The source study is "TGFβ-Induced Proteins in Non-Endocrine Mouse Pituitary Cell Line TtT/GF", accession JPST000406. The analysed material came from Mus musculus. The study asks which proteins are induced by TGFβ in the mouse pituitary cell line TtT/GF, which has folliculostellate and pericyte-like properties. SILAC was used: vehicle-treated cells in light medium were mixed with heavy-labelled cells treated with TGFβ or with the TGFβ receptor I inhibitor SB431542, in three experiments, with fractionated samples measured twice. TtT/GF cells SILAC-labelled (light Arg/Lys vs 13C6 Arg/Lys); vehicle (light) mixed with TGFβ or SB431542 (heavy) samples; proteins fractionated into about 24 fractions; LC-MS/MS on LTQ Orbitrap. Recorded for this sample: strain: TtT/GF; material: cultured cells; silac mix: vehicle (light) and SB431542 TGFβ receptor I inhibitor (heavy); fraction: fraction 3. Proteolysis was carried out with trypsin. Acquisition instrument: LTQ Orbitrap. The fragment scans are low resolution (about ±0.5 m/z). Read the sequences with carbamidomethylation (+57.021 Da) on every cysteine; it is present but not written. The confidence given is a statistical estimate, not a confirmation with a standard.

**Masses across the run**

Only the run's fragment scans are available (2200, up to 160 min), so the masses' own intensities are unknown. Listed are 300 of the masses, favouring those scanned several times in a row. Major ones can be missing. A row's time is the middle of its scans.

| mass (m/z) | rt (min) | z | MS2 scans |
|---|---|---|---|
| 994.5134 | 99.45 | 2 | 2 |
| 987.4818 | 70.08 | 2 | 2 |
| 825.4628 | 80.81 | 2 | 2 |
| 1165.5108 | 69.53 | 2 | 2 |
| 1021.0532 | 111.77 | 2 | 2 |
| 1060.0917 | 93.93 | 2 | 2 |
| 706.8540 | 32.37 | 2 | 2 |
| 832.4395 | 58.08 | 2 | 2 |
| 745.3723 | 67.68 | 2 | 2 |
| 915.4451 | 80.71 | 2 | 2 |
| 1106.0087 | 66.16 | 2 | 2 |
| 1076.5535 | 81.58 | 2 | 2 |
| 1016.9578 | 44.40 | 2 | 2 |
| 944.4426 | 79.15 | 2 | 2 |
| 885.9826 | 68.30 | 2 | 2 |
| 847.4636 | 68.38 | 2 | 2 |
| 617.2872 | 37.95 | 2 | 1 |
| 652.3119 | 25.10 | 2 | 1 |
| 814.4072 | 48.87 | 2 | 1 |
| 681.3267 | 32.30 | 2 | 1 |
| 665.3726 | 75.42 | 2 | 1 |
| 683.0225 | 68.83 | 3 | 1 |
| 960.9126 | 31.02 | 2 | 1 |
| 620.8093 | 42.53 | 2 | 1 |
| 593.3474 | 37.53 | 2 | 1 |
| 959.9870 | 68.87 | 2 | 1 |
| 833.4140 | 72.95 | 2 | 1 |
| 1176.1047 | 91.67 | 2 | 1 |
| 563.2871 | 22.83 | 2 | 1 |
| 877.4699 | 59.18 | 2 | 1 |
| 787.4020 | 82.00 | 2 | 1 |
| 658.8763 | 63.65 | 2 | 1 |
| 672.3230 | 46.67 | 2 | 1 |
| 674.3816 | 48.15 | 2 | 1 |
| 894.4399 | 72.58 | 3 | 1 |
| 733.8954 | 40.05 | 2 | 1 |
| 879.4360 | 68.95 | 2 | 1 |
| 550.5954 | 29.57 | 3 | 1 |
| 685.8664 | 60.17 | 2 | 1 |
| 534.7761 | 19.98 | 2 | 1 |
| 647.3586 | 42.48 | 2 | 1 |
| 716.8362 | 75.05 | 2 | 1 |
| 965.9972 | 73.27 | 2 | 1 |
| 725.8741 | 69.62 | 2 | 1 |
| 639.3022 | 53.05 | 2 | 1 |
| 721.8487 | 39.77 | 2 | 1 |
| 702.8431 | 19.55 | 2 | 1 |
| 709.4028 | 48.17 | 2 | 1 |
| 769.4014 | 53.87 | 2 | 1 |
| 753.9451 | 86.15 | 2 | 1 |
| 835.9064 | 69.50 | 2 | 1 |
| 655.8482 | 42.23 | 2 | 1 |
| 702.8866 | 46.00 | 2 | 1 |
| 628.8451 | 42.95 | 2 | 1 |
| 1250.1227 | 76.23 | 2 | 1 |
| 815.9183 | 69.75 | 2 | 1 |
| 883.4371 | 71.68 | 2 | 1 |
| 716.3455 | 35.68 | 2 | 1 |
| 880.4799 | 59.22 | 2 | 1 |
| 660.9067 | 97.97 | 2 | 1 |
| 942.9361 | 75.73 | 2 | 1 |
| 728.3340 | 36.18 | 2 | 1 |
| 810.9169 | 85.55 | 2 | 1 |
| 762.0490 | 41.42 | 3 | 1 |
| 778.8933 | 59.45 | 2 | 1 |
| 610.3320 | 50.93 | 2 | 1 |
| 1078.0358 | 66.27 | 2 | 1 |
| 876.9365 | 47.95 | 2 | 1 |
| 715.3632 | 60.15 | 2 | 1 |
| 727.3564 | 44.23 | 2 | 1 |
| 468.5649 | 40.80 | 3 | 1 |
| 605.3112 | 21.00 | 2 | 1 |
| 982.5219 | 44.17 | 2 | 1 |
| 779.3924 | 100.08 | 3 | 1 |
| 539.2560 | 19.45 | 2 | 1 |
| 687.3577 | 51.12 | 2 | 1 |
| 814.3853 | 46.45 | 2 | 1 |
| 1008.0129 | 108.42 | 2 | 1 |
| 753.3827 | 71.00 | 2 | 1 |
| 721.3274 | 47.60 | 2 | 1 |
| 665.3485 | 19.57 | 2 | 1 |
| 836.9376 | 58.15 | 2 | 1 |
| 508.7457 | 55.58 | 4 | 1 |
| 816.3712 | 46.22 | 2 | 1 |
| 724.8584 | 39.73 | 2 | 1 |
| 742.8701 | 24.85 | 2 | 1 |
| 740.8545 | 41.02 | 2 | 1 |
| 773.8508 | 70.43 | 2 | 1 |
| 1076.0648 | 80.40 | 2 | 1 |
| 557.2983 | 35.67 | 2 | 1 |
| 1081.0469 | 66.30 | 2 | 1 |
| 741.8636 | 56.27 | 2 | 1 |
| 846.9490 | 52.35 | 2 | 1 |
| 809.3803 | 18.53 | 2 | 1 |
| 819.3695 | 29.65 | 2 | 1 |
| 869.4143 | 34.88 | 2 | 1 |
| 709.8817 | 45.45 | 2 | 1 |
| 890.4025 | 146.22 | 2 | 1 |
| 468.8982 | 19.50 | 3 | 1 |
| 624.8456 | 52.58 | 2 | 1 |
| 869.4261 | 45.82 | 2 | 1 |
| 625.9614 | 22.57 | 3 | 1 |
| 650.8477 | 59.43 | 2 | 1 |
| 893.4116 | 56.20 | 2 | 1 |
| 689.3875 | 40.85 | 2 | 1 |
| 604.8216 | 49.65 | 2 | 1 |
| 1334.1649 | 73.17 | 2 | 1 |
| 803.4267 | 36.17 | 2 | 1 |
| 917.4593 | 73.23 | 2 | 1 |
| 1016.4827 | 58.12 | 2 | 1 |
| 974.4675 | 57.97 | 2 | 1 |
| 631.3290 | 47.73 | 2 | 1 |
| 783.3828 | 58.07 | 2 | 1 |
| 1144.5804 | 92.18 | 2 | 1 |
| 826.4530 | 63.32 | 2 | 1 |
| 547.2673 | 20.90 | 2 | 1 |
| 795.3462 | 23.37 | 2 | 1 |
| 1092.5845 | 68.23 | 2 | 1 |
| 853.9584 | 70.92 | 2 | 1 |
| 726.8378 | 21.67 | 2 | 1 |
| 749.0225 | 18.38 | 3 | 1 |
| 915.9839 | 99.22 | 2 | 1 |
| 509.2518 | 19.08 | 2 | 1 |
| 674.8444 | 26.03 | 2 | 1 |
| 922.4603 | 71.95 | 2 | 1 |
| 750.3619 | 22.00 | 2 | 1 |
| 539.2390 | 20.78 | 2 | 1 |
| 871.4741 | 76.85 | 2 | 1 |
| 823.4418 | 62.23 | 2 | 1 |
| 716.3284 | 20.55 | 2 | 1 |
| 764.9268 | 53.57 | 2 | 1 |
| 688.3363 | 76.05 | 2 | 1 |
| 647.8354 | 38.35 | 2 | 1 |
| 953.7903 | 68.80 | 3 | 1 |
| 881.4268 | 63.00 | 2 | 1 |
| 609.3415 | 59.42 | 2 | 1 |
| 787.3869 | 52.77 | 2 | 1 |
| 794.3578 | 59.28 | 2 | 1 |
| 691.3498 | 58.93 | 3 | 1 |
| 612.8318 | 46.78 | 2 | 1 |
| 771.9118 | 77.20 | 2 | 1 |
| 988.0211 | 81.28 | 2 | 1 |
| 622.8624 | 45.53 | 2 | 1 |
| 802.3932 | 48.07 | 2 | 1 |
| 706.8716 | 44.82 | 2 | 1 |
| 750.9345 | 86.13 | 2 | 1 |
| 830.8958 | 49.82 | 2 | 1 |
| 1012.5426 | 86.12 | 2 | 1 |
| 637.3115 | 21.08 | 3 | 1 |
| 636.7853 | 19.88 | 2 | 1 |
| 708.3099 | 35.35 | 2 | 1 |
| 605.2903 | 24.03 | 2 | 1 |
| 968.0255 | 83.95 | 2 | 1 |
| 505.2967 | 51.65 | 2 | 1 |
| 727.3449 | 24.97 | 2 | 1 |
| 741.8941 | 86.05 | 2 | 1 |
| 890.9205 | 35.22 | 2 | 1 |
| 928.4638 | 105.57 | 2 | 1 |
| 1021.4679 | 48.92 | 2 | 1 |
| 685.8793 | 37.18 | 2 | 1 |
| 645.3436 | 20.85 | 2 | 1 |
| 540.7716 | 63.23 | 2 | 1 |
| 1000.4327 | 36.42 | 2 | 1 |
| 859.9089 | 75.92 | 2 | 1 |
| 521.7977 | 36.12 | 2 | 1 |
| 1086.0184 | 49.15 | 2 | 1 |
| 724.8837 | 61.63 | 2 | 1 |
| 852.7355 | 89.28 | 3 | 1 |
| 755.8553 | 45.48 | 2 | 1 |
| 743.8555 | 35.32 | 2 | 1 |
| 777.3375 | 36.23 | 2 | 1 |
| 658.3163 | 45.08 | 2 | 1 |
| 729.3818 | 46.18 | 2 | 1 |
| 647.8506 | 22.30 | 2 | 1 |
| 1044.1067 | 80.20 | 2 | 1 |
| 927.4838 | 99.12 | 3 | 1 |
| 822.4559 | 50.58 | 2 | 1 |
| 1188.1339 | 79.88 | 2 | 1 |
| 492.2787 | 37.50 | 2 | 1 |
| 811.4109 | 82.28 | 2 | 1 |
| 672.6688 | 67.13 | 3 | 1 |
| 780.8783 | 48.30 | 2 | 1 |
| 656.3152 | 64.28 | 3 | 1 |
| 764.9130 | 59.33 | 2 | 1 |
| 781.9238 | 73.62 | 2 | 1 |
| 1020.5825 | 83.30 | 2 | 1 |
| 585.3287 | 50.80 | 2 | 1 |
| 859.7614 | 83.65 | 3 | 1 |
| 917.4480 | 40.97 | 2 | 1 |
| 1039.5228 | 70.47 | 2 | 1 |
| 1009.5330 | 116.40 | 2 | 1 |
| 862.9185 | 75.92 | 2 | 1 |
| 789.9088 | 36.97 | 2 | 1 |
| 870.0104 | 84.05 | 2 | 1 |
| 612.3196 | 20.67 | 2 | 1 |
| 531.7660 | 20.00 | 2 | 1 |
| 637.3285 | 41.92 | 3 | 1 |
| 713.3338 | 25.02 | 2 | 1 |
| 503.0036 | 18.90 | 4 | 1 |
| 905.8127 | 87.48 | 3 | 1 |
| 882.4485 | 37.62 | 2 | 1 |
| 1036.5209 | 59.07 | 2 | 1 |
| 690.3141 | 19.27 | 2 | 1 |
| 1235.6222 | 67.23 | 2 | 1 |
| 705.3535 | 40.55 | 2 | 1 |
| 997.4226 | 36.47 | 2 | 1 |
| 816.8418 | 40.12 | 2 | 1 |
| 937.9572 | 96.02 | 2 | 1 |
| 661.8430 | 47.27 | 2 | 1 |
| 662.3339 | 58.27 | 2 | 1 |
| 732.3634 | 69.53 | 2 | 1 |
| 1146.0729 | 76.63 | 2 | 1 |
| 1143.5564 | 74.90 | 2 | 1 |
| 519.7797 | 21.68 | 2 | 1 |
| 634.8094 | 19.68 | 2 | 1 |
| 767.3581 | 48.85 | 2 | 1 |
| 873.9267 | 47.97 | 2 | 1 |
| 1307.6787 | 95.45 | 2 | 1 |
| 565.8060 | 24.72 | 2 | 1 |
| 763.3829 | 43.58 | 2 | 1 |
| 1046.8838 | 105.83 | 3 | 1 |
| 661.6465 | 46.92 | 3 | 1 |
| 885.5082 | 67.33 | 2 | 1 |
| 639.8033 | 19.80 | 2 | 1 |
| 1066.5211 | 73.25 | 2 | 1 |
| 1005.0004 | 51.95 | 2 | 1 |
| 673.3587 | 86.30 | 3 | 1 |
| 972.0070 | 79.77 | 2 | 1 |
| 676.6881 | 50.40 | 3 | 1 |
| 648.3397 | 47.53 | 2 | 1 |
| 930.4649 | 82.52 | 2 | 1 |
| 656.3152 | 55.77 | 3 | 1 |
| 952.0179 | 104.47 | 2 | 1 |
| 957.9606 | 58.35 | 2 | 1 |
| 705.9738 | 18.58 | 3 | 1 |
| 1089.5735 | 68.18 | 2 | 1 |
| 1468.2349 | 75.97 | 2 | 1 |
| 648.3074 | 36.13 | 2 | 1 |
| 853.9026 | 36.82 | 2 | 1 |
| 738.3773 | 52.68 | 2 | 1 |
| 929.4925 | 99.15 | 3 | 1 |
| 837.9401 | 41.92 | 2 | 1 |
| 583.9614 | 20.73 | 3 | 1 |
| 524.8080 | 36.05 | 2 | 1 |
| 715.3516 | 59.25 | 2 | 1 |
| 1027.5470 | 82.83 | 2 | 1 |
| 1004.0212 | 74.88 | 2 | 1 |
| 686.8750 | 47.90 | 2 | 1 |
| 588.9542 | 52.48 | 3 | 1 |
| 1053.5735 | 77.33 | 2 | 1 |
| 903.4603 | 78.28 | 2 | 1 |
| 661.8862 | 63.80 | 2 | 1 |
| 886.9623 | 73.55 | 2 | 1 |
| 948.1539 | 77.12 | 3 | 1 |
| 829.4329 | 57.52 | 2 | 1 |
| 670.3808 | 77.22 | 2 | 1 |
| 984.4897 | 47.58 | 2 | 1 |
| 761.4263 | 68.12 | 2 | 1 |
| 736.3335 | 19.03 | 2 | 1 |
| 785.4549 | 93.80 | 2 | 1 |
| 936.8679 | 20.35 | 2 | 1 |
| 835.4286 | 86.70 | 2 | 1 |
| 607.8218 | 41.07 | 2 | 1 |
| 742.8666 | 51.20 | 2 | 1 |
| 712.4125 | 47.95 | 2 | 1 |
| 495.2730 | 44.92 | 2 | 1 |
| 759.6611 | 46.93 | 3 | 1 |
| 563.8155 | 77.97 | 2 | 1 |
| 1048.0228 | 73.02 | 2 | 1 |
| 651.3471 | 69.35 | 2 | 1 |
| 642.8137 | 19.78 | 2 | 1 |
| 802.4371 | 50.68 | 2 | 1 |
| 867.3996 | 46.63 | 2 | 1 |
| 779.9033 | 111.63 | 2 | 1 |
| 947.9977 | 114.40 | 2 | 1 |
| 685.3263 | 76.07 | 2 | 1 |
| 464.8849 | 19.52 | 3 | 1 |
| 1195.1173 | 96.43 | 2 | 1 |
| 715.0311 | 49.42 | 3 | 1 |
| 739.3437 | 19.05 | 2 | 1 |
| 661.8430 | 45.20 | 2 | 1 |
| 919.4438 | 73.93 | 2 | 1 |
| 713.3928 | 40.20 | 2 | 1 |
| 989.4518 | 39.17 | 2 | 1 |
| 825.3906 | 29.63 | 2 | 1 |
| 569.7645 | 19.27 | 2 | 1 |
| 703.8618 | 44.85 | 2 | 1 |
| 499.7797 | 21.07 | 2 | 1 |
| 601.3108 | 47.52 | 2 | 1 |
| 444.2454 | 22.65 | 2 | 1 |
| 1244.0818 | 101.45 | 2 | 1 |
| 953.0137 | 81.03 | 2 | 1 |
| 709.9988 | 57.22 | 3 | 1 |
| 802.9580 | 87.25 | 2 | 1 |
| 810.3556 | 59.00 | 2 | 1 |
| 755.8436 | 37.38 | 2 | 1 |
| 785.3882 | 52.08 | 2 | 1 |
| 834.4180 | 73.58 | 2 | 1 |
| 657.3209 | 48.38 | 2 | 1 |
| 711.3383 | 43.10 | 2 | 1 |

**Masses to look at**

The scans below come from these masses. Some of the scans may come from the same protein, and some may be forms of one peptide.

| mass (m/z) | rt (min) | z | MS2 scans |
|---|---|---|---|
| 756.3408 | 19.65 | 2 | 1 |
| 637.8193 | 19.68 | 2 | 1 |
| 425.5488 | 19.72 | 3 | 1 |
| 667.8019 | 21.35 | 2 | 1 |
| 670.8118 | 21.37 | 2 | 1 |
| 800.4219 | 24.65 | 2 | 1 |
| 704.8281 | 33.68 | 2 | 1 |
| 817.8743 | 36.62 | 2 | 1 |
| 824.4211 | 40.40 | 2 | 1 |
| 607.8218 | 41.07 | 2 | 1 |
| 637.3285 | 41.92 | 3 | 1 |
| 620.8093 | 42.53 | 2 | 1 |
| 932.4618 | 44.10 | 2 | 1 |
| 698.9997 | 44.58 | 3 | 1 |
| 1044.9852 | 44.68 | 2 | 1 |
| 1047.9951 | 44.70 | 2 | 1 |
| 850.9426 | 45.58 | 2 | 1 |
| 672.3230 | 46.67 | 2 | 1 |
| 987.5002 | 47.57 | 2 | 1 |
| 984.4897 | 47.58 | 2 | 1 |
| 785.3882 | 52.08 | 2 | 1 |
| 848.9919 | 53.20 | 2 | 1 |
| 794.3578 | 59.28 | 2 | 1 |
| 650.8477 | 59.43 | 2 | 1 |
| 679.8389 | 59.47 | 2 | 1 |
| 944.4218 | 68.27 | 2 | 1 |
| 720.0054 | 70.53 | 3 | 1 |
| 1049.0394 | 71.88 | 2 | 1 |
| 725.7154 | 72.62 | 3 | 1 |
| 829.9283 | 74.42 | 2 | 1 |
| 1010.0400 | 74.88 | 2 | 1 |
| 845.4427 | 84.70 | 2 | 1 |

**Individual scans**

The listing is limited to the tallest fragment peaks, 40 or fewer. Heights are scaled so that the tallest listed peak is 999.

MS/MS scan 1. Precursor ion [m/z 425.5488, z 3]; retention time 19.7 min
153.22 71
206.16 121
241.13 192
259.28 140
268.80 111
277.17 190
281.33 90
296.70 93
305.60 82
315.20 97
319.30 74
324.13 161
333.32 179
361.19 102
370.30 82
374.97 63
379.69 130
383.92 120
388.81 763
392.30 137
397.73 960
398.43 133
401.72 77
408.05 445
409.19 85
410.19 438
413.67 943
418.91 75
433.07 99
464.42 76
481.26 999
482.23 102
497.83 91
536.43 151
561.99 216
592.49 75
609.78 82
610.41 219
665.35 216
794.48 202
Interpreted peaks:
- y1, 153.22
- b5++, 268.80
- y2, 281.33
- y5++, 305.60
- b6++, 333.32
- y6++, 370.30
- b7-H2O++, 388.81
- y3-H2O, 392.30
- b7++, 397.73
- y3, 410.19
- y7-H2O++, 418.91
- y4-NH3, 464.42
- y4, 481.26
- y4 iso1, 482.23
- b9++, 497.83
- b5, 536.43
- b10++, 561.99
- y5-H2O, 592.49
- y5, 610.41
- b6, 665.35
- b7, 794.48
Possible sequences: {"LHGLDEEAEQK(+6)": 0.99}
Source protein: DNA replication licensing factor MCM4 (Mcm4, P49717)

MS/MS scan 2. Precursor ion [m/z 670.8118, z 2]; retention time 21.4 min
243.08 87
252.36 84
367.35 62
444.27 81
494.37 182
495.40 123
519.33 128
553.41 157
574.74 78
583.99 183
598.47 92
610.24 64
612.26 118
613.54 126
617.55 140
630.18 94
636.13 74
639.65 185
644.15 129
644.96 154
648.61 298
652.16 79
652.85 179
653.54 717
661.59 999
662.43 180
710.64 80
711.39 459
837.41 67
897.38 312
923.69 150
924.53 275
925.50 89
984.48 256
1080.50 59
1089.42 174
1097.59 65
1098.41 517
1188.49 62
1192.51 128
Interpreted peaks:
- b2, 243.08
- y2, 252.36
- y3, 367.35
- b4, 444.27
- y5, 553.41
- b5-H2O, 612.26
- b5, 630.18
- y6-H2O, 636.13
- precursor-H2O++, 661.59
- y7, 711.39
- y8, 897.38
- y9, 984.48
- y10-H2O, 1080.50
- b10, 1089.42
- y10, 1098.41
- b11, 1188.49
Possible sequences: {"NQNSWGTGEDVK(+6)": 0.99}
Source protein: Lamin-B1 (Lmnb1, P14733)

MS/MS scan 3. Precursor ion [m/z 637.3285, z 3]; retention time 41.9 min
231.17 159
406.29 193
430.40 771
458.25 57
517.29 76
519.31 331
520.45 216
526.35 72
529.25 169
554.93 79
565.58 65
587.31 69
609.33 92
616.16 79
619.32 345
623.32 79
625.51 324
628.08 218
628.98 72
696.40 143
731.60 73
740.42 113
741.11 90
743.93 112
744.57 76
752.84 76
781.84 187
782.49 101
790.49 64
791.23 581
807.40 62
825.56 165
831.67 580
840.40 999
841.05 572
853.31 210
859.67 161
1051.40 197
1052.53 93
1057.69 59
Interpreted peaks:
- b2, 231.17
- y3, 406.29
- y7++, 430.40
- b10-H2O++, 517.29
- y4, 519.31
- b10++, 526.35
- y9++, 529.25
- b13++, 696.40
- y13-H2O++, 731.60
- b7 or y13++, 740.42
- b14-H2O++, 743.93
- b14++, 752.84
- y14-H2O++, 781.84
- y14++, 791.23
- y15-H2O++, 831.67
- y15++, 840.40
- b8, 853.31
- y7, 859.67
- b10, 1051.40
- b10 iso1, 1052.53
- y9, 1057.69
Possible sequences: {"TEVTGDHIPTPQDLPQR(+6)": 0.90}
Source protein: cAMP-regulated phosphoprotein 19 (Arpp19, P56212)

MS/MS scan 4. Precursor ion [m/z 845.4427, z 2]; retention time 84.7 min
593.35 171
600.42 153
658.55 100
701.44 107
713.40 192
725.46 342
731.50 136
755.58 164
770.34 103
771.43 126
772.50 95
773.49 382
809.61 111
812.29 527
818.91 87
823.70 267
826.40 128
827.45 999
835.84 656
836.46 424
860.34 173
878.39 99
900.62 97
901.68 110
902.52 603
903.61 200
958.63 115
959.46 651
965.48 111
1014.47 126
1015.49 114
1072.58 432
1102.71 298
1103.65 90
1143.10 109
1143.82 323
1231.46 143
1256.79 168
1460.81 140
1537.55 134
Interpreted peaks:
- b6-H2O, 600.42
- b7-H2O, 713.40
- y7, 725.46
- b7, 731.50
- y8, 812.29
- precursor-H2O++, 836.46
- b8, 878.39
- y9, 959.46
- b9, 965.48
- y10, 1072.58
- y11, 1143.82
- y12, 1256.79
- y14, 1460.81
- b15, 1537.55
Possible sequences: {"TQGFLALFSGDTGEIK(+6)": 0.99}
Source protein: RuvB-like 2 (Ruvbl2, Q9WTM5)

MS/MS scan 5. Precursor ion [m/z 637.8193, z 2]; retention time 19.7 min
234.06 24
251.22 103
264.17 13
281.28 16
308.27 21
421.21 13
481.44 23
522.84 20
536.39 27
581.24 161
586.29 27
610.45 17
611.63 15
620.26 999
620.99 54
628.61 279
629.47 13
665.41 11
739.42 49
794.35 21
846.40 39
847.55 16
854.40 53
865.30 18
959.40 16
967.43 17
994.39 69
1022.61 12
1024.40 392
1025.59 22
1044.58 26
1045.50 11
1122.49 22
Same neutral mass as scan 1, at another charge and at about the same time. The peaks in common include scan 1's b5, b6, b7, y2 and y4.
Interpreted peaks:
- b2, 251.22
- y2, 281.28
- b3, 308.27
- y4, 481.44
- b5, 536.39
- y10++, 581.24
- precursor-H2O++, 628.61
- b6, 665.41
- y6, 739.42
- b7, 794.35
- y7, 854.40
- b9, 994.39
- y9, 1024.40
- y9 iso1, 1025.59
- b10, 1122.49
Possible sequences: {"LHGLDEEAEQK(+6)": 0.99}
Source protein: DNA replication licensing factor MCM4 (Mcm4, P49717)

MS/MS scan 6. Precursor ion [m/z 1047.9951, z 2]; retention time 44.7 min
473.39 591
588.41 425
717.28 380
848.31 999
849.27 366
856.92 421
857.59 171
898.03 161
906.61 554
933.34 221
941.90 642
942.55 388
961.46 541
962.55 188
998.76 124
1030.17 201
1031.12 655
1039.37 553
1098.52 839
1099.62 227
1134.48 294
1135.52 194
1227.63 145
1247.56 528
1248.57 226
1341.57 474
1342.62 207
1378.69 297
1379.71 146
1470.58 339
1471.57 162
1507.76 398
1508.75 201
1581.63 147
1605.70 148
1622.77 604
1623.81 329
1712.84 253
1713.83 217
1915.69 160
Interpreted peaks:
- y3, 473.39
- y4, 588.41
- y5, 717.28
- y6, 848.31
- y6 iso1, 849.27
- y13++, 856.92
- y14++, 906.61
- y15++, 941.90
- y7, 961.46
- y7 iso1, 962.55
- y16++, 998.76
- precursor-H2O++, 1039.37
- y8, 1098.52
- y8 iso1, 1099.62
- b10, 1134.48
- b10 iso1, 1135.52
- y9, 1227.63
- b11, 1247.56
- b11 iso1, 1248.57
- y10, 1341.57
- y10 iso1, 1342.62
- b12, 1378.69
- b12 iso1, 1379.71
- y11, 1470.58
- y11 iso1, 1471.57
- b13, 1507.76
- b13 iso1, 1508.75
- y12-NH3, 1581.63
- b14-NH3, 1605.70
- b14, 1622.77
- b14 iso1, 1623.81
- y13, 1712.84
- y13 iso1, 1713.83
Possible sequences: {"VLAVNQENEHLMEDYER(+6)": 0.99}
Source protein: Alpha-actinin-4 (Actn4, P57780)

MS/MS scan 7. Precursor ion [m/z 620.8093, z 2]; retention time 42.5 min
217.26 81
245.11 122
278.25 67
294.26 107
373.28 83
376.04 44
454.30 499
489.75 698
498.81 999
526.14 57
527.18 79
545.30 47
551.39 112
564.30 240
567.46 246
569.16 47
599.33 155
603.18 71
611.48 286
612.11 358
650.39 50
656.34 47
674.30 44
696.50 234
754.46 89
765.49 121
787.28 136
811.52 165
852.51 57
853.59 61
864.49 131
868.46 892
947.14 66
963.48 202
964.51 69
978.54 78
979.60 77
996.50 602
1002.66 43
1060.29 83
Interpreted peaks:
- a2, 217.26
- b2, 245.11
- y2, 294.26
- b3, 373.28
- y3, 454.30
- y8-H2O++, 489.75
- y8++, 498.81
- b5-H2O, 527.18
- b5, 545.30
- y9++, 564.30
- y4, 567.46
- precursor-H2O++, 612.11
- b6-H2O, 656.34
- b6, 674.30
- y5, 696.50
- b7, 787.28
- y6, 811.52
- y7, 868.46
- y8-H2O, 978.54
- y8, 996.50
- b9, 1060.29
Possible sequences: {"LMQGDEICLR(+6)": 0.99}
Source protein: Regulator of nonsense transcripts 1 (Upf1, Q9EPU0)

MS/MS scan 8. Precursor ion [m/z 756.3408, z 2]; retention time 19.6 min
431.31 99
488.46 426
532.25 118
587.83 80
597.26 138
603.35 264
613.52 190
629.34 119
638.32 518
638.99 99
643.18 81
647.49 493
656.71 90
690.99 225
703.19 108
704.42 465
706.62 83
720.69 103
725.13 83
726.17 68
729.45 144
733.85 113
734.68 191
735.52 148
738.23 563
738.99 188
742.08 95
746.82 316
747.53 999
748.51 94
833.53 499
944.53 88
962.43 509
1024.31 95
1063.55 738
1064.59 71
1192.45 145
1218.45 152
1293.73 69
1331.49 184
Interpreted peaks:
- y3, 431.31
- y4, 488.46
- b5-H2O or y9++, 532.25
- y10-H2O++, 587.83
- y10++, 597.26
- y5, 603.35
- y11++, 647.49
- y12++, 690.99
- y6, 704.42
- precursor-H2O++, 747.53
- y7, 833.53
- y8-H2O, 944.53
- y8, 962.43
- b9, 1024.31
- y9, 1063.55
- y9 iso1, 1064.59
- y10, 1192.45
- b11, 1218.45
- y11, 1293.73
- b12, 1331.49
Possible sequences: {"MSTETEETDGHLR(+6)": 0.99}
Source protein: Ubiquitin carboxyl-terminal hydrolase 15 (Usp15, Q8R5H1)

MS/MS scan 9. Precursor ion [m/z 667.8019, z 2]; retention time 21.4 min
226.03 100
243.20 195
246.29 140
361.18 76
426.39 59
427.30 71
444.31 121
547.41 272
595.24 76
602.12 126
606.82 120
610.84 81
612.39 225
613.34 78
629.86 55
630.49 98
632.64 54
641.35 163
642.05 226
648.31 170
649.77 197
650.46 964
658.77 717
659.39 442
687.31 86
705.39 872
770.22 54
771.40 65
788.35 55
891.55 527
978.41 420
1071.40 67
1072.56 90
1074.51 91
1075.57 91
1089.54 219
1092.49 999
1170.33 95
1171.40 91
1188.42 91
Relative to scan 2, the neutral mass is about 6.02 Da lighter. Recurring here: that scan's b2, b4 and b10. Shifted by that mass: scan 2's y2 to 246.29, y3 to 361.18, y5 to 547.41, y7 to 705.39, y8 to 891.55.
Interpreted peaks:
- b2, 243.20
- y2, 246.29
- y3, 361.18
- b4-H2O, 426.39
- b4-NH3, 427.30
- b4, 444.31
- y5, 547.41
- y11-H2O++, 602.12
- y11++, 610.84
- b5-H2O, 612.39
- b5 or y6-H2O, 630.49
- y6, 648.31
- precursor-H2O++, 658.77
- b6, 687.31
- y7, 705.39
- b7-NH3, 771.40
- b7, 788.35
- y8, 891.55
- y9, 978.41
- b10-H2O, 1071.40
- b10-NH3, 1072.56
- y10-H2O, 1074.51
- b10, 1089.54
- y10, 1092.49
Possible sequences: {"NQNSWGTGEDVK": 0.99}
Source protein: Lamin-B1 (Lmnb1, P14733)

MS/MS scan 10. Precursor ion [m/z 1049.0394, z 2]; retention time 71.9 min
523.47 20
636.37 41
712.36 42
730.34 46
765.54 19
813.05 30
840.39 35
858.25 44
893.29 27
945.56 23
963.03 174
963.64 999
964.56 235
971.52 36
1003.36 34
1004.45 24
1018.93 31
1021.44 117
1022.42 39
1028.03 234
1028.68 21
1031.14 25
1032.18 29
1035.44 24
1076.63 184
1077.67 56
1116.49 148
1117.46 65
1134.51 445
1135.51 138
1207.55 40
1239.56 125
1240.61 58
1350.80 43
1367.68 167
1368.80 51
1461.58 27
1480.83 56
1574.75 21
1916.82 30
Interpreted peaks:
- y5, 636.37
- b8-H2O, 712.36
- b8, 730.34
- y6, 765.54
- b9-H2O, 840.39
- b9, 858.25
- y8-H2O, 945.56
- y8, 963.64
- y8 iso1, 964.56
- b10-H2O, 1003.36
- b10, 1021.44
- b10 iso1, 1022.42
- y9, 1076.63
- y9 iso1, 1077.67
- b11-H2O, 1116.49
- b11, 1134.51
- b11 iso1, 1135.51
- y10, 1239.56
- y10 iso1, 1240.61
- y11-NH3, 1350.80
- y11, 1367.68
- y11 iso1, 1368.80
- b14, 1461.58
- y12, 1480.83
- b15, 1574.75
- b18, 1916.82
Possible sequences: {"VAASCGAIQYIPTELDQVR(+6)": 0.99}
Source protein: Eukaryotic translation initiation factor 3 subunit M (Eif3m, Q99JX4)

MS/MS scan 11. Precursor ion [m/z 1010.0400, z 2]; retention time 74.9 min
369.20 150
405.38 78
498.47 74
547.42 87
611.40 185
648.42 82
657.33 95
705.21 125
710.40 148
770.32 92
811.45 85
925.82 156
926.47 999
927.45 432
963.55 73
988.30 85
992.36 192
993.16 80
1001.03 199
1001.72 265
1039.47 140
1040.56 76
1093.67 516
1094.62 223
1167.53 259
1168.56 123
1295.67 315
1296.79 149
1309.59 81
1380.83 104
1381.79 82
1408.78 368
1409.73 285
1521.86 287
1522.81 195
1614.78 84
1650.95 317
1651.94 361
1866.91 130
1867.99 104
Interpreted peaks:
- y3, 369.20
- b3, 405.38
- y4, 498.47
- b5 or y9++, 547.42
- y5, 611.40
- b11++, 648.42
- b6, 710.40
- b7, 811.45
- b8, 926.47
- b8 iso1, 927.45
- y8-NH3, 963.55
- precursor-H2O++, 1001.03
- b9, 1039.47
- b9 iso1, 1040.56
- y9, 1093.67
- y9 iso1, 1094.62
- b10, 1167.53
- b10 iso1, 1168.56
- b11, 1295.67
- b11 iso1, 1296.79
- y11, 1309.59
- b12, 1408.78
- b12 iso1, 1409.73
- b13, 1521.86
- b13 iso1, 1522.81
- y14, 1614.78
- b14, 1650.95
- b14 iso1, 1651.94
- b16, 1866.91
- b16 iso1, 1867.99
Possible sequences: {"R(+6)LEAAYTDLQQILESEK(+6)": 0.99}
Source protein: Tubulin-specific chaperone A (Tbca, P48428)

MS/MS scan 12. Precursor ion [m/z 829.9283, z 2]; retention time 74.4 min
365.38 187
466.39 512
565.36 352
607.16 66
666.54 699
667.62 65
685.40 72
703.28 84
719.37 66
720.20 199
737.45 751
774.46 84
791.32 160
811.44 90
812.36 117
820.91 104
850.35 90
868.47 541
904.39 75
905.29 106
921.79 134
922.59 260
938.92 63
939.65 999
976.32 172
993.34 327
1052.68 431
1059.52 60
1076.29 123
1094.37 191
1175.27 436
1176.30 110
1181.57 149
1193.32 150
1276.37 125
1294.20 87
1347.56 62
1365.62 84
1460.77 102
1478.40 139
Interpreted peaks:
- y3, 365.38
- y4, 466.39
- y5, 565.36
- b5, 607.16
- y6, 666.54
- y6 iso1, 667.62
- b6-NH3, 703.28
- y7-H2O, 719.37
- b6, 720.20
- y7, 737.45
- b7-NH3, 774.46
- b7, 791.32
- precursor-H2O++, 820.91
- y8-H2O, 850.35
- y8, 868.47
- b8-H2O, 904.39
- b8-NH3, 905.29
- b8 or y9-NH3, 922.59
- y9, 939.65
- b9-NH3, 976.32
- b9, 993.34
- y10, 1052.68
- b10-H2O, 1076.29
- b10, 1094.37
- y11, 1181.57
- b11, 1193.32
- b12-H2O, 1276.37
- b13-H2O, 1347.56
- b13, 1365.62
- b14-H2O, 1460.77
Possible sequences: {"FSNEEIAMATVTALR(+6)": 0.99}
Source protein: Fructose-bisphosphate aldolase A (Aldoa, P05064)

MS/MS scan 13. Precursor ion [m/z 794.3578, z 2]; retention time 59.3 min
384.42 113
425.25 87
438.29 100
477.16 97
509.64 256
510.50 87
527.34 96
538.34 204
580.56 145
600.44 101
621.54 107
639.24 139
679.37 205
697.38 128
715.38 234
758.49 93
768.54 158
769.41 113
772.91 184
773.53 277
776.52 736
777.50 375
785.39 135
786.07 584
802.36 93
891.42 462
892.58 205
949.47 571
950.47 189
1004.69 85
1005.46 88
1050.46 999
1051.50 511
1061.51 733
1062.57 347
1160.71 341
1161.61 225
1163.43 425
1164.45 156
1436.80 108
Interpreted peaks:
- y3, 384.42
- b4, 425.25
- b5, 538.34
- y5, 600.44
- b6, 639.24
- y6-H2O, 697.38
- y6, 715.38
- y7, 802.36
- y8, 949.47
- y8 iso1, 950.47
- y9, 1050.46
- y9 iso1, 1051.50
- y10, 1163.43
- y10 iso1, 1164.45
Possible sequences: {"GYGFITFSDSECAK(+6)": 0.99}
Source protein: RNA-binding protein 39 (Rbm39, Q8VH51)

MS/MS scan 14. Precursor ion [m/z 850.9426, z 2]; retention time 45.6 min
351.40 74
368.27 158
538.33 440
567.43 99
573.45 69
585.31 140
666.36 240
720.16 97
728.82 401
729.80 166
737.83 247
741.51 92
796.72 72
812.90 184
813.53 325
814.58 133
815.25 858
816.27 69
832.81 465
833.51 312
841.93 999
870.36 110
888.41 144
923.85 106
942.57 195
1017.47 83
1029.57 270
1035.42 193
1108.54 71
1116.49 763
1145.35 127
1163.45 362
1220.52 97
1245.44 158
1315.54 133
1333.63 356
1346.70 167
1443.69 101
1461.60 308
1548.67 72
Interpreted peaks:
- y3-NH3, 351.40
- y3, 368.27
- y5, 538.33
- b5-H2O, 567.43
- b5, 585.31
- y6, 666.36
- y13++, 737.83
- b7-H2O, 741.51
- y7, 813.53
- y7 iso1, 814.58
- precursor-H2O++, 841.93
- b8-H2O, 870.36
- b8, 888.41
- y8, 942.57
- b9-H2O, 1017.47
- y9, 1029.57
- b9, 1035.42
- y10, 1116.49
- b10-H2O, 1145.35
- b10, 1163.45
- b11, 1220.52
- y11, 1245.44
- b12-H2O, 1315.54
- b12, 1333.63
- y12, 1346.70
- b13-H2O, 1443.69
- b13, 1461.60
- b14, 1548.67
Possible sequences: {"LLQTESSEFQGLQSK(+6)": 0.99}
Source protein: Inhibitor of nuclear factor kappa-B kinase-interacting protein (Ikbip, Q9DBZ1)

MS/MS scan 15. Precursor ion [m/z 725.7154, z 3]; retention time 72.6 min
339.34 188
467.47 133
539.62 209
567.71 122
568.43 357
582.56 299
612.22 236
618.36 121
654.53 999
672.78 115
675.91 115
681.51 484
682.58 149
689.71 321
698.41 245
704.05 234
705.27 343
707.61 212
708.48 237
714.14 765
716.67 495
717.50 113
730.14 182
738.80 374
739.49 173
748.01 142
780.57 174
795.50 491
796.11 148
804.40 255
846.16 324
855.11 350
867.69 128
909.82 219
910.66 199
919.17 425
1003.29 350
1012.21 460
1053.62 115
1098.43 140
Interpreted peaks:
- y3, 339.34
- y4, 467.47
- y10++, 539.62
- y5, 568.43
- y12++, 618.36
- y6, 681.51
- y6 iso1, 682.58
- b12++, 698.41
- b13++, 748.01
- y7, 780.57
- b14-H2O++, 795.50
- b15-H2O++, 846.16
- b15++, 855.11
- y8, 867.69
- b16++, 919.17
- b18-H2O++, 1003.29
- b18++, 1012.21
- b9, 1098.43
Possible sequences: {"R(+6)EEEEFNTGPLSVLTQSVK(+6)": 0.99}
Source protein: Small nuclear ribonucleoprotein Sm D2 (Snrpd2, P62317)

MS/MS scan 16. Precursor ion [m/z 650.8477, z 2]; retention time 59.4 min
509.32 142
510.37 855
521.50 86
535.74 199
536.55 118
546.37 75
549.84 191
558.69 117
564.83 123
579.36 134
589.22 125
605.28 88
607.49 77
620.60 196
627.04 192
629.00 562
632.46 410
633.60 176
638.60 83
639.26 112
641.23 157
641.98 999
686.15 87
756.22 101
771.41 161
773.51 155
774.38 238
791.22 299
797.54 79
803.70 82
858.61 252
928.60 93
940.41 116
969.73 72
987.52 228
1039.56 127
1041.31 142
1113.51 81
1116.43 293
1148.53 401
Interpreted peaks:
- y4, 510.37
- precursor-H2O++, 641.98
- y6, 771.41
- b7-NH3, 774.38
- b7, 791.22
- y7, 858.61
- y8-H2O, 969.73
- y8, 987.52
- y9, 1116.43
- b10, 1148.53
Possible sequences: {"IAEESNFPFIK(+6)": 0.99}
Source protein: Vesicle-fusing ATPase (Nsf, P46460)

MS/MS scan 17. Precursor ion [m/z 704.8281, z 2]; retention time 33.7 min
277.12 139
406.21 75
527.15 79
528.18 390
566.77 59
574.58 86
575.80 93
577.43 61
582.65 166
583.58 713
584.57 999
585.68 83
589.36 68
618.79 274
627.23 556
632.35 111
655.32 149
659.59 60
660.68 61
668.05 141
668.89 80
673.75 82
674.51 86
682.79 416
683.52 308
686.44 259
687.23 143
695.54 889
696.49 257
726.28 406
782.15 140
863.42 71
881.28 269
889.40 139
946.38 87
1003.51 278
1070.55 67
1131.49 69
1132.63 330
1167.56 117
Interpreted peaks:
- b2, 277.12
- b3, 406.21
- y4, 528.18
- y10++, 566.77
- y5, 627.23
- precursor-H2O++, 695.54
- y6, 726.28
- b7, 782.15
- b8-H2O, 863.42
- b8, 881.28
- y7, 889.40
- y8, 946.38
- y9, 1003.51
- y10, 1132.63
Possible sequences: {"FEEGGYVVCNTK(+6)": 0.99}
Source protein: Galectin-9 (Lgals9, O08573)

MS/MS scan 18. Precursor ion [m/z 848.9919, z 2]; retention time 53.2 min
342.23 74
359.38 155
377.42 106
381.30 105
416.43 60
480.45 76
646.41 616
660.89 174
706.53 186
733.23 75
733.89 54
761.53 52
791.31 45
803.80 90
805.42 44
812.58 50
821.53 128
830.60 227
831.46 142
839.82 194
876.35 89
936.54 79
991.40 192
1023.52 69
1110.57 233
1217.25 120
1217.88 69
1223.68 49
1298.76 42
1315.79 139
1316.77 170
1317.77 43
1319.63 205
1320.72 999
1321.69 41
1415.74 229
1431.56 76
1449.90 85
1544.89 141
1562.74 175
Interpreted peaks:
- b3-H2O, 359.38
- b3, 377.42
- y3, 381.30
- y4, 480.45
- a6, 646.41
- y12++, 660.89
- y6, 706.53
- b7, 761.53
- y7, 821.53
- precursor-H2O++, 839.82
- b8, 876.35
- y8, 936.54
- b9, 991.40
- y9, 1023.52
- y10, 1110.57
- b11, 1217.88
- y11, 1223.68
- b12-H2O, 1298.76
- b12, 1316.77
- b12 iso1, 1317.77
- y12, 1320.72
- y12 iso1, 1321.69
- b13, 1415.74
- y13, 1449.90
- b14, 1544.89
- y14, 1562.74
Possible sequences: {"K(+6)LEPISSDDLLVVEK(+6)": 0.99}
Source protein: Myoferlin (Myof, Q69ZN7)

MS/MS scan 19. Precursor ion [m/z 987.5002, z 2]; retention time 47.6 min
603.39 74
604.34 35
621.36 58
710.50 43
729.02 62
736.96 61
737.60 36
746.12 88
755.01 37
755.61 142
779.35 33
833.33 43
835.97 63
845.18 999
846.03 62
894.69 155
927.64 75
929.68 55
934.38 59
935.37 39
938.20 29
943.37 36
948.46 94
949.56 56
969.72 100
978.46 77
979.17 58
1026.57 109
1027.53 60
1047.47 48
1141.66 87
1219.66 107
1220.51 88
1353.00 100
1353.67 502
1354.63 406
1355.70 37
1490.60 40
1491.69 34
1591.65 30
Interpreted peaks:
- b6-H2O, 603.39
- b6, 621.36
- y14++ or b15++, 746.12
- y7, 755.61
- b8, 833.33
- y16-H2O++, 835.97
- y16++, 845.18
- y17++, 894.69
- y9, 927.64
- y18++, 938.20
- b9, 948.46
- b9 iso1, 949.56
- precursor-H2O++, 978.46
- y10, 1026.57
- y10 iso1, 1027.53
- b10, 1047.47
- y11, 1141.66
- b12, 1219.66
- b12 iso1, 1220.51
- y13, 1353.67
- y13 iso1, 1354.63
Possible sequences: {"VSVPTHPDDVGDASLTMVK(+6)": 0.99}
Source protein: Versican core protein (Vcan, Q62059)

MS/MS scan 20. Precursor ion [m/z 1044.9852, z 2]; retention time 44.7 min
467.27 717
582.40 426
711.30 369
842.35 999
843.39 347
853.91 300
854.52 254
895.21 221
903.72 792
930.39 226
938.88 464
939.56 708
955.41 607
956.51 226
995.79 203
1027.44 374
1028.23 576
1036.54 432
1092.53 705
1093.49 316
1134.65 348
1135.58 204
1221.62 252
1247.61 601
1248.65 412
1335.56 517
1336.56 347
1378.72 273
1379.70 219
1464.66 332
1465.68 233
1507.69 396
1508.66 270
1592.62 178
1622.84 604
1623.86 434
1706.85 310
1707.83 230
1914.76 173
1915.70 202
Compared with scan 6, the neutral mass is about 6.02 Da lighter. The peaks in common include that scan's b10, b11, b12, b13 and b14. Shifted by that mass: that scan's y3 to 467.27, y4 to 582.40, y5 to 711.30, y6 to 842.35, y7 to 955.41.
Interpreted peaks:
- y3, 467.27
- y4, 582.40
- y5, 711.30
- y6, 842.35
- y6 iso1, 843.39
- y13++, 853.91
- y14++, 903.72
- y15-H2O++ or y15-NH3++, 930.39
- y15++, 938.88
- y7, 955.41
- y7 iso1, 956.51
- y16++, 995.79
- y8, 1092.53
- y8 iso1, 1093.49
- b10, 1134.65
- b10 iso1, 1135.58
- y9, 1221.62
- b11, 1247.61
- b11 iso1, 1248.65
- y10, 1335.56
- y10 iso1, 1336.56
- b12, 1378.72
- b12 iso1, 1379.70
- y11, 1464.66
- y11 iso1, 1465.68
- b13, 1507.69
- b13 iso1, 1508.66
- y12, 1592.62
- b14, 1622.84
- b14 iso1, 1623.86
- y13, 1706.85
- y13 iso1, 1707.83
- b16, 1914.76
- b16 iso1, 1915.70
Possible sequences: {"VLAVNQENEHLMEDYER": 0.99}
Source protein: Alpha-actinin-4 (Actn4, P57780)

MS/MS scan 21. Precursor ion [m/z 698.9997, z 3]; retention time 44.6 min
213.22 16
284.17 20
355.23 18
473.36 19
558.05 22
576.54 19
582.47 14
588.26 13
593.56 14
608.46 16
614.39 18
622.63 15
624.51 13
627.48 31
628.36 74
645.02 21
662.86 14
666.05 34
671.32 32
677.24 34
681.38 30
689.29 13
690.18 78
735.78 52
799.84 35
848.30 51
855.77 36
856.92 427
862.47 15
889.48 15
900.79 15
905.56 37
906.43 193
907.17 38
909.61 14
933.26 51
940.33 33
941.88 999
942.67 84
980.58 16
The same neutral mass as scan 6, in a different charge state and at about the same time. The peaks in common include scan 6's y6, y13++, y14++ and y15++.
Interpreted peaks:
- b3, 284.17
- y15+++, 628.36
- y16+++, 666.05
- y10++, 671.32
- y11++, 735.78
- y12++, 799.84
- y6, 848.30
- y13++, 856.92
- y14++, 906.43
- y15++, 941.88
Possible sequences: {"VLAVNQENEHLMEDYER(+6)": 0.99}
Source protein: Alpha-actinin-4 (Actn4, P57780)

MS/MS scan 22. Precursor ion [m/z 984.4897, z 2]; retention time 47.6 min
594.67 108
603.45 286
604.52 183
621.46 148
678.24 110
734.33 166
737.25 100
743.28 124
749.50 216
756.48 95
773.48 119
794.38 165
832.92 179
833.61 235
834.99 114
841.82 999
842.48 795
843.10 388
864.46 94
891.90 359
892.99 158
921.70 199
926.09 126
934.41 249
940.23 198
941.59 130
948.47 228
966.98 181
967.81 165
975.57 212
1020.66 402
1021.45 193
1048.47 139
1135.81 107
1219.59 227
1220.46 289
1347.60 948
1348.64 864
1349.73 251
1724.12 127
Relative to scan 19, this peptide measures about 6.02 Da lighter. Shared peaks include that scan's b6, b8, b9 and b12. Shifted by that mass: that scan's y7 to 749.50, y9 to 921.70, y10 to 1020.66, y11 to 1135.81, y13 to 1347.60.
Interpreted peaks:
- b6-H2O, 603.45
- b6, 621.46
- y6, 678.24
- y14++, 743.28
- y7, 749.50
- b8, 833.61
- y16++, 841.82
- y8, 864.46
- y17++, 891.90
- y9, 921.70
- b9, 948.47
- precursor-H2O++, 975.57
- y10, 1020.66
- y11, 1135.81
- b12, 1219.59
- y13, 1347.60
- y13 iso1, 1348.64
Possible sequences: {"VSVPTHPDDVGDASLTMVK": 0.99}
Source protein: Versican core protein (Vcan, Q62059)

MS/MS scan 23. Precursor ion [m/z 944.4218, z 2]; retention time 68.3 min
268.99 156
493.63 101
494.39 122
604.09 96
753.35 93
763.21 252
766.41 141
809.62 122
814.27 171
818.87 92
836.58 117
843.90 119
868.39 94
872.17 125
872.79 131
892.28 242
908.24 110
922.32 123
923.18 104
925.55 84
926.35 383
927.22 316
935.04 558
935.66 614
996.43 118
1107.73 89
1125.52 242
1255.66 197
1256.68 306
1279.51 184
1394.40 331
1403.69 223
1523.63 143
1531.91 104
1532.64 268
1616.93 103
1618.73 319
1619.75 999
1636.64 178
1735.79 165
Interpreted peaks:
- b2, 268.99
- y4, 494.39
- a5, 604.09
- b6, 763.21
- b13++, 818.87
- y7, 836.58
- b14++, 868.39
- b7, 892.28
- precursor-H2O++, 935.66
- y8, 996.43
- y9, 1125.52
- y10, 1256.68
- b10, 1279.51
- b11, 1394.40
- y11, 1403.69
- b12, 1523.63
- y12, 1532.64
- b13-H2O, 1618.73
- y13, 1619.75
- b13, 1636.64
- b14, 1735.79
Possible sequences: {"HMSEFMECNLDELVK(+6)": 0.99}
Source protein: Proteasome subunit alpha type-1 (Psma1, Q9R1P4)

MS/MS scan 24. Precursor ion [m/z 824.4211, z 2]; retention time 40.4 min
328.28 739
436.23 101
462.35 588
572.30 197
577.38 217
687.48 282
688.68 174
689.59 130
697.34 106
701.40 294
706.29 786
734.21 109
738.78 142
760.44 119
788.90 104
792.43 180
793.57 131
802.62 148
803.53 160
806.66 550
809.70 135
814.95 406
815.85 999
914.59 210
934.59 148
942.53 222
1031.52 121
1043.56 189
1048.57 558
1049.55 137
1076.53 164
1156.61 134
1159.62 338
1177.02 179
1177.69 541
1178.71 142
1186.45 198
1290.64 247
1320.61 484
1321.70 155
Interpreted peaks:
- y2, 328.28
- y4, 572.30
- a6, 577.38
- y5, 687.48
- precursor-H2O++, 815.85
- y7, 914.59
- y8, 1043.56
- b10, 1076.53
- y9, 1156.61
- b12, 1320.61
- b12 iso1, 1321.70
Possible sequences: {"K(+6)AGTQIENIDEDFR(+6)": 0.85}
Source protein: Alpha-actinin-4 (Actn4, P57780)

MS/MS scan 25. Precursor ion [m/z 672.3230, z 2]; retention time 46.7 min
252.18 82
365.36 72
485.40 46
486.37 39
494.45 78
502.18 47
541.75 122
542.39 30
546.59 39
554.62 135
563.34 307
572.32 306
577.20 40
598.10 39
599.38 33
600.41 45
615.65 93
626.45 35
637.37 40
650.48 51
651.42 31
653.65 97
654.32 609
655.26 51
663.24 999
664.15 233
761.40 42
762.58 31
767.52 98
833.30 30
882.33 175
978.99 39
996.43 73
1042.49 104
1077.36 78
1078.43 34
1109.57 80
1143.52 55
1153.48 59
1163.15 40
Interpreted peaks:
- y2, 252.18
- y3, 365.36
- y4, 494.45
- y9-H2O++, 563.34
- y9++, 572.32
- b5, 577.20
- y10++, 615.65
- y5-NH3, 637.37
- y5, 654.32
- y5 iso1, 655.26
- precursor-H2O++, 663.24
- y6, 767.52
- y7, 882.33
- y8, 1042.49
- y9, 1143.52
Possible sequences: {"LSTCDLCEIAR(+6)": 0.99}
Source protein: AMP deaminase 3 (Ampd3, O08739)

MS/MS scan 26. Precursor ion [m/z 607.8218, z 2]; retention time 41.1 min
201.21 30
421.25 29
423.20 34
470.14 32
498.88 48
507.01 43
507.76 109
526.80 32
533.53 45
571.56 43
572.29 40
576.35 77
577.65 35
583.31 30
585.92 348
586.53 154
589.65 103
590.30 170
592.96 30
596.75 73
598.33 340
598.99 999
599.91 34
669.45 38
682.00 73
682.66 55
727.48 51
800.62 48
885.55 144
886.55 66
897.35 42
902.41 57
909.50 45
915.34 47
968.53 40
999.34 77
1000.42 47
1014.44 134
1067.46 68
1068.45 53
Interpreted peaks:
- b2, 201.21
- b5-H2O, 470.14
- y9++, 507.76
- y5, 598.33
- precursor-H2O++, 598.99
- y6, 727.48
- y8, 885.55
- y8 iso1, 886.55
- b9-H2O, 897.35
- b9, 915.34
- y9, 1014.44
Possible sequences: {"SLEGTEAQVFK(+6)": 0.99}
Source protein: Protein flightless-1 homolog (Flii, Q9JJ28)

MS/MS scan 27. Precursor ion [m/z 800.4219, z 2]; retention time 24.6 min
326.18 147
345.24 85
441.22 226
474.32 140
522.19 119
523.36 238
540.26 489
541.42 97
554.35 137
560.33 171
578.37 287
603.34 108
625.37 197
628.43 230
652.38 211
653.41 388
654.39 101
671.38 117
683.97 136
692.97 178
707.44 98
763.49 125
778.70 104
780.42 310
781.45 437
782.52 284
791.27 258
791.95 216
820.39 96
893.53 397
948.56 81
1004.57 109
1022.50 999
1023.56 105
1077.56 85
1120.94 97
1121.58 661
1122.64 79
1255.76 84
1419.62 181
Interpreted peaks:
- b3, 345.24
- y4, 523.36
- b5-H2O, 560.33
- b5, 578.37
- y10++, 628.43
- y5, 652.38
- y11-H2O++, 683.97
- y11++, 692.97
- b6, 707.44
- y6-NH3, 763.49
- y6, 780.42
- precursor-H2O++, 791.27
- b7, 820.39
- y7, 893.53
- b8, 948.56
- y8-H2O, 1004.57
- y8, 1022.50
- y8 iso1, 1023.56
- b9, 1077.56
- y9, 1121.58
- y9 iso1, 1122.64
- y10, 1255.76
- b12, 1419.62
Possible sequences: {"TNEK(+6)VELQELNDR(+6)": 0.99}
Source protein: Vimentin (Vim, P20152) (or a close relative)

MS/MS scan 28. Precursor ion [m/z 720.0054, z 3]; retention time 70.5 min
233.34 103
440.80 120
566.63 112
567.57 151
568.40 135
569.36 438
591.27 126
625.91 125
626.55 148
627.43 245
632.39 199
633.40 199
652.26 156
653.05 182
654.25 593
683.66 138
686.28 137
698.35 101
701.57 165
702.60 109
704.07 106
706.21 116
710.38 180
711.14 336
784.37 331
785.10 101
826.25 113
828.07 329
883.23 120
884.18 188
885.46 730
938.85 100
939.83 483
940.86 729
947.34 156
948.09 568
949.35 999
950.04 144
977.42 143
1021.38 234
Interpreted peaks:
- y7++, 440.80
- y9++, 569.36
- b5 or b10++, 591.27
- y10++, 625.91
- y11++, 654.25
- b6-H2O, 686.28
- y13++, 784.37
- y14++, 828.07
- y15++, 885.46
- y16++, 949.35
- y8, 977.42
- b9, 1021.38
Possible sequences: {"FIQDSIFGLCPHMTEDNK(+6)": 0.99}
Source protein: Protein disulfide-isomerase A3 (Pdia3, P27773)

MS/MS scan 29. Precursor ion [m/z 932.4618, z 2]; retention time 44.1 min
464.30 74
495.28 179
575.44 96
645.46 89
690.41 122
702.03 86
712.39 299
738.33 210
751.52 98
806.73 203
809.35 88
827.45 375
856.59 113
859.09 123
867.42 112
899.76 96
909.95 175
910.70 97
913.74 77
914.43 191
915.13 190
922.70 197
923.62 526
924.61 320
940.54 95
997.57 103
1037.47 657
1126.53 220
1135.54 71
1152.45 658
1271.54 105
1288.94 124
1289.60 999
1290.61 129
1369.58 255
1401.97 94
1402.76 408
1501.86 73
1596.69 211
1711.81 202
Interpreted peaks:
- y5, 495.28
- b5, 575.44
- y12++, 645.46
- y13++, 702.03
- b6, 712.39
- y7, 738.33
- y14++, 751.52
- b7-H2O, 809.35
- b7, 827.45
- b16++, 856.59
- y16++, 859.09
- y8, 867.42
- precursor-H2O++, 923.62
- b8, 940.54
- b9, 997.57
- y10, 1037.47
- b10, 1126.53
- y11-NH3, 1135.54
- y11, 1152.45
- y12-H2O, 1271.54
- y12, 1289.60
- y12 iso1, 1290.61
- b12, 1369.58
- y13, 1402.76
- y14, 1501.86
- b15, 1596.69
- b16, 1711.81
Possible sequences: {"FSQVLHDIGENEGGIDK(+6)": 0.99}
Source protein: 1,4-alpha-glucan-branching enzyme (Gbe1, Q9D6Y9)

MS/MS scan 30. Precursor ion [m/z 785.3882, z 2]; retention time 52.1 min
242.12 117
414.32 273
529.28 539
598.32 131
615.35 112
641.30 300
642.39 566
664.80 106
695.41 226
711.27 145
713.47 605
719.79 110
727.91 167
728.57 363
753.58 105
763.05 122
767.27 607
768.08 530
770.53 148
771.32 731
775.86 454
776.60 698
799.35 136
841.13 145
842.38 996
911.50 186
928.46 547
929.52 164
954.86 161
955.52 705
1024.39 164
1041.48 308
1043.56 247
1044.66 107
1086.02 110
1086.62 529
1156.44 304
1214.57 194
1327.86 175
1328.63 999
Interpreted peaks:
- b2, 242.12
- y3, 414.32
- y4, 529.28
- b5-NH3, 598.32
- b5, 615.35
- y5, 642.39
- y11++, 664.80
- b6-NH3, 711.27
- b6, 728.57
- y6, 771.32
- precursor-H2O++, 776.60
- b7, 799.35
- y7, 842.38
- b8-NH3, 911.50
- b8, 928.46
- b8 iso1, 929.52
- y8, 955.52
- b9-NH3, 1024.39
- b9, 1041.48
- y9, 1086.62
- b10, 1156.44
- y10, 1214.57
- y11, 1328.63
Possible sequences: {"LQNQMLAELDTCK(+6)": 0.99}
Source protein: EMILIN-2 (Emilin2, Q8K482)

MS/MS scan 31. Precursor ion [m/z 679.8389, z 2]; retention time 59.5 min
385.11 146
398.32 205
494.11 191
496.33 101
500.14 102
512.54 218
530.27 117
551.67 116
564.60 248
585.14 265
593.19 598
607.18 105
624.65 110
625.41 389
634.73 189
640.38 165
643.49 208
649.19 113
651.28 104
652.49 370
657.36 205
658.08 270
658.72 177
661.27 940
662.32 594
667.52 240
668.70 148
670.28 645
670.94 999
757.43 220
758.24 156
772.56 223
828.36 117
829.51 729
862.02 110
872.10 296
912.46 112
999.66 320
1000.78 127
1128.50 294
Interpreted peaks:
- y4, 398.32
- b5, 530.27
- y6, 625.41
- precursor-H2O++, 670.94
- y7, 772.56
- y8, 829.51
- y10, 999.66
- y10 iso1, 1000.78
Possible sequences: {"TEEGLGFNIMGGK(+6)": 0.99}
Source protein: Protein lin-7 homolog C (Lin7c, O88952)

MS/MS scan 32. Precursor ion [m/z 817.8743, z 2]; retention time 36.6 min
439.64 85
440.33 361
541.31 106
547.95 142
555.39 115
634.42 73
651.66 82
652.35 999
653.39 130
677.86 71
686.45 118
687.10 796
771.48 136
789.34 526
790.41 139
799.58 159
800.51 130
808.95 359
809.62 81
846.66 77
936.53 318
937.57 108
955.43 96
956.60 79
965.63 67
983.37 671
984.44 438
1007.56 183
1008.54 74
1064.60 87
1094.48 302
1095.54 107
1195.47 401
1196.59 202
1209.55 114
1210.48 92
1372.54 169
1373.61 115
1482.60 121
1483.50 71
Interpreted peaks:
- y4, 440.33
- b4, 541.31
- y10++, 547.95
- y5, 555.39
- y6-H2O, 634.42
- y6, 652.35
- y6 iso1, 653.39
- y12++, 687.10
- y7, 789.34
- y7 iso1, 790.41
- precursor-H2O++, 808.95
- precursor-NH3++, 809.62
- y8, 936.53
- y8 iso1, 937.57
- a8, 955.43
- b8, 983.37
- b8 iso1, 984.44
- y9, 1007.56
- y9 iso1, 1008.54
- y10, 1094.48
- y10 iso1, 1095.54
- b10, 1195.47
- b10 iso1, 1196.59
- y11, 1209.55
- y11 iso1, 1210.48
- y12, 1372.54
- y12 iso1, 1373.61
- b13, 1482.60
- b13 iso1, 1483.50
Possible sequences: {"YVYDSAFHPDTGEK(+6)": 0.99}
Source protein: Sideroflexin-3 (Sfxn3, Q91V61)

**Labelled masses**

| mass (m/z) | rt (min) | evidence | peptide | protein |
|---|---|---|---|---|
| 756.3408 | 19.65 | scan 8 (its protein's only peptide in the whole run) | MSTETEETDGHLR(+6) | Usp15 (rests on one peptide) |
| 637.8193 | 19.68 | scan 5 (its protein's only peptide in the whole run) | LHGLDEEAEQK(+6) | Mcm4 (rests on one peptide) |
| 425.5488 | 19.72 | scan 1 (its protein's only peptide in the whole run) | LHGLDEEAEQK(+6) | Mcm4 (rests on one peptide) |
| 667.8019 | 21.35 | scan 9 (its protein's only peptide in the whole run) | NQNSWGTGEDVK | Lmnb1 (rests on one peptide) |
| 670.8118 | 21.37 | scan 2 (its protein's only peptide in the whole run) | NQNSWGTGEDVK(+6) | Lmnb1 (rests on one peptide) |
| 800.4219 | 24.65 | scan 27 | TNEK(+6)VELQELNDR(+6) | Vim (or a close relative) |
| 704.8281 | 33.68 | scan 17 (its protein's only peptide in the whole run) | FEEGGYVVCNTK(+6) | Lgals9 (rests on one peptide) |
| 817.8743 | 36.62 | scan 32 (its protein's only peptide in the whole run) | YVYDSAFHPDTGEK(+6) | Sfxn3 (rests on one peptide) |
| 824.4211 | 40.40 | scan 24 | K(+6)AGTQIENIDEDFR(+6) | Actn4 |
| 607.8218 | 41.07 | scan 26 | SLEGTEAQVFK(+6) | Flii |
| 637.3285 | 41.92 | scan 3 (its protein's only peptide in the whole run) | TEVTGDHIPTPQDLPQR(+6) | Arpp19 (rests on one peptide) |
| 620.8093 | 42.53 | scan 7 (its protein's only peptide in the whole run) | LMQGDEICLR(+6) | Upf1 (rests on one peptide) |
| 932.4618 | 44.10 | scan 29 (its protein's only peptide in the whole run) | FSQVLHDIGENEGGIDK(+6) | Gbe1 (rests on one peptide) |
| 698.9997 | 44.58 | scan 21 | VLAVNQENEHLMEDYER(+6) | Actn4 |
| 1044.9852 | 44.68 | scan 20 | VLAVNQENEHLMEDYER | Actn4 |
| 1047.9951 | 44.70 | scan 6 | VLAVNQENEHLMEDYER(+6) | Actn4 |
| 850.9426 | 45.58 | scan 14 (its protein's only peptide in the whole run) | LLQTESSEFQGLQSK(+6) | Ikbip (rests on one peptide) |
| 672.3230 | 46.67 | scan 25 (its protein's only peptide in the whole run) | LSTCDLCEIAR(+6) | Ampd3 (rests on one peptide) |
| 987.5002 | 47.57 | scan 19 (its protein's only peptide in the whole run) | VSVPTHPDDVGDASLTMVK(+6) | Vcan (rests on one peptide) |
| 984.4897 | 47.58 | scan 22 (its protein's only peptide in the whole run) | VSVPTHPDDVGDASLTMVK | Vcan (rests on one peptide) |
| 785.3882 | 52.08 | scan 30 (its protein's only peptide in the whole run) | LQNQMLAELDTCK(+6) | Emilin2 (rests on one peptide) |
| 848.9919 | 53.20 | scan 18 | K(+6)LEPISSDDLLVVEK(+6) | Myof |
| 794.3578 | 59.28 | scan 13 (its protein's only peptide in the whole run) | GYGFITFSDSECAK(+6) | Rbm39 (rests on one peptide) |
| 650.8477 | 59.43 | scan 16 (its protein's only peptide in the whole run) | IAEESNFPFIK(+6) | Nsf (rests on one peptide) |
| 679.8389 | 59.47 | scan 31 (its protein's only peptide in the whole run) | TEEGLGFNIMGGK(+6) | Lin7c (rests on one peptide) |
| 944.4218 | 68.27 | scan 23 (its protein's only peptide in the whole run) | HMSEFMECNLDELVK(+6) | Psma1 (rests on one peptide) |
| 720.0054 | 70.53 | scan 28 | FIQDSIFGLCPHMTEDNK(+6) | Pdia3 |
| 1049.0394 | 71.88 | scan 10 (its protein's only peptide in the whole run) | VAASCGAIQYIPTELDQVR(+6) | Eif3m (rests on one peptide) |
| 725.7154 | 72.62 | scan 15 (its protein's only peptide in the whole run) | R(+6)EEEEFNTGPLSVLTQSVK(+6) | Snrpd2 (rests on one peptide) |
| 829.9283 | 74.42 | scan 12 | FSNEEIAMATVTALR(+6) | Aldoa |
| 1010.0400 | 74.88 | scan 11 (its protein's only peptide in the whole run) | R(+6)LEAAYTDLQQILESEK(+6) | Tbca (rests on one peptide) |
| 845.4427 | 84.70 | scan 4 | TQGFLALFSGDTGEIK(+6) | Ruvbl2 |

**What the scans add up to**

- Scans 6, 20, 21 and 24: 2 peptides of Alpha-actinin-4 (Actn4, P57780). These scans cover residues 67-80 and 285-301 of its 912 residues.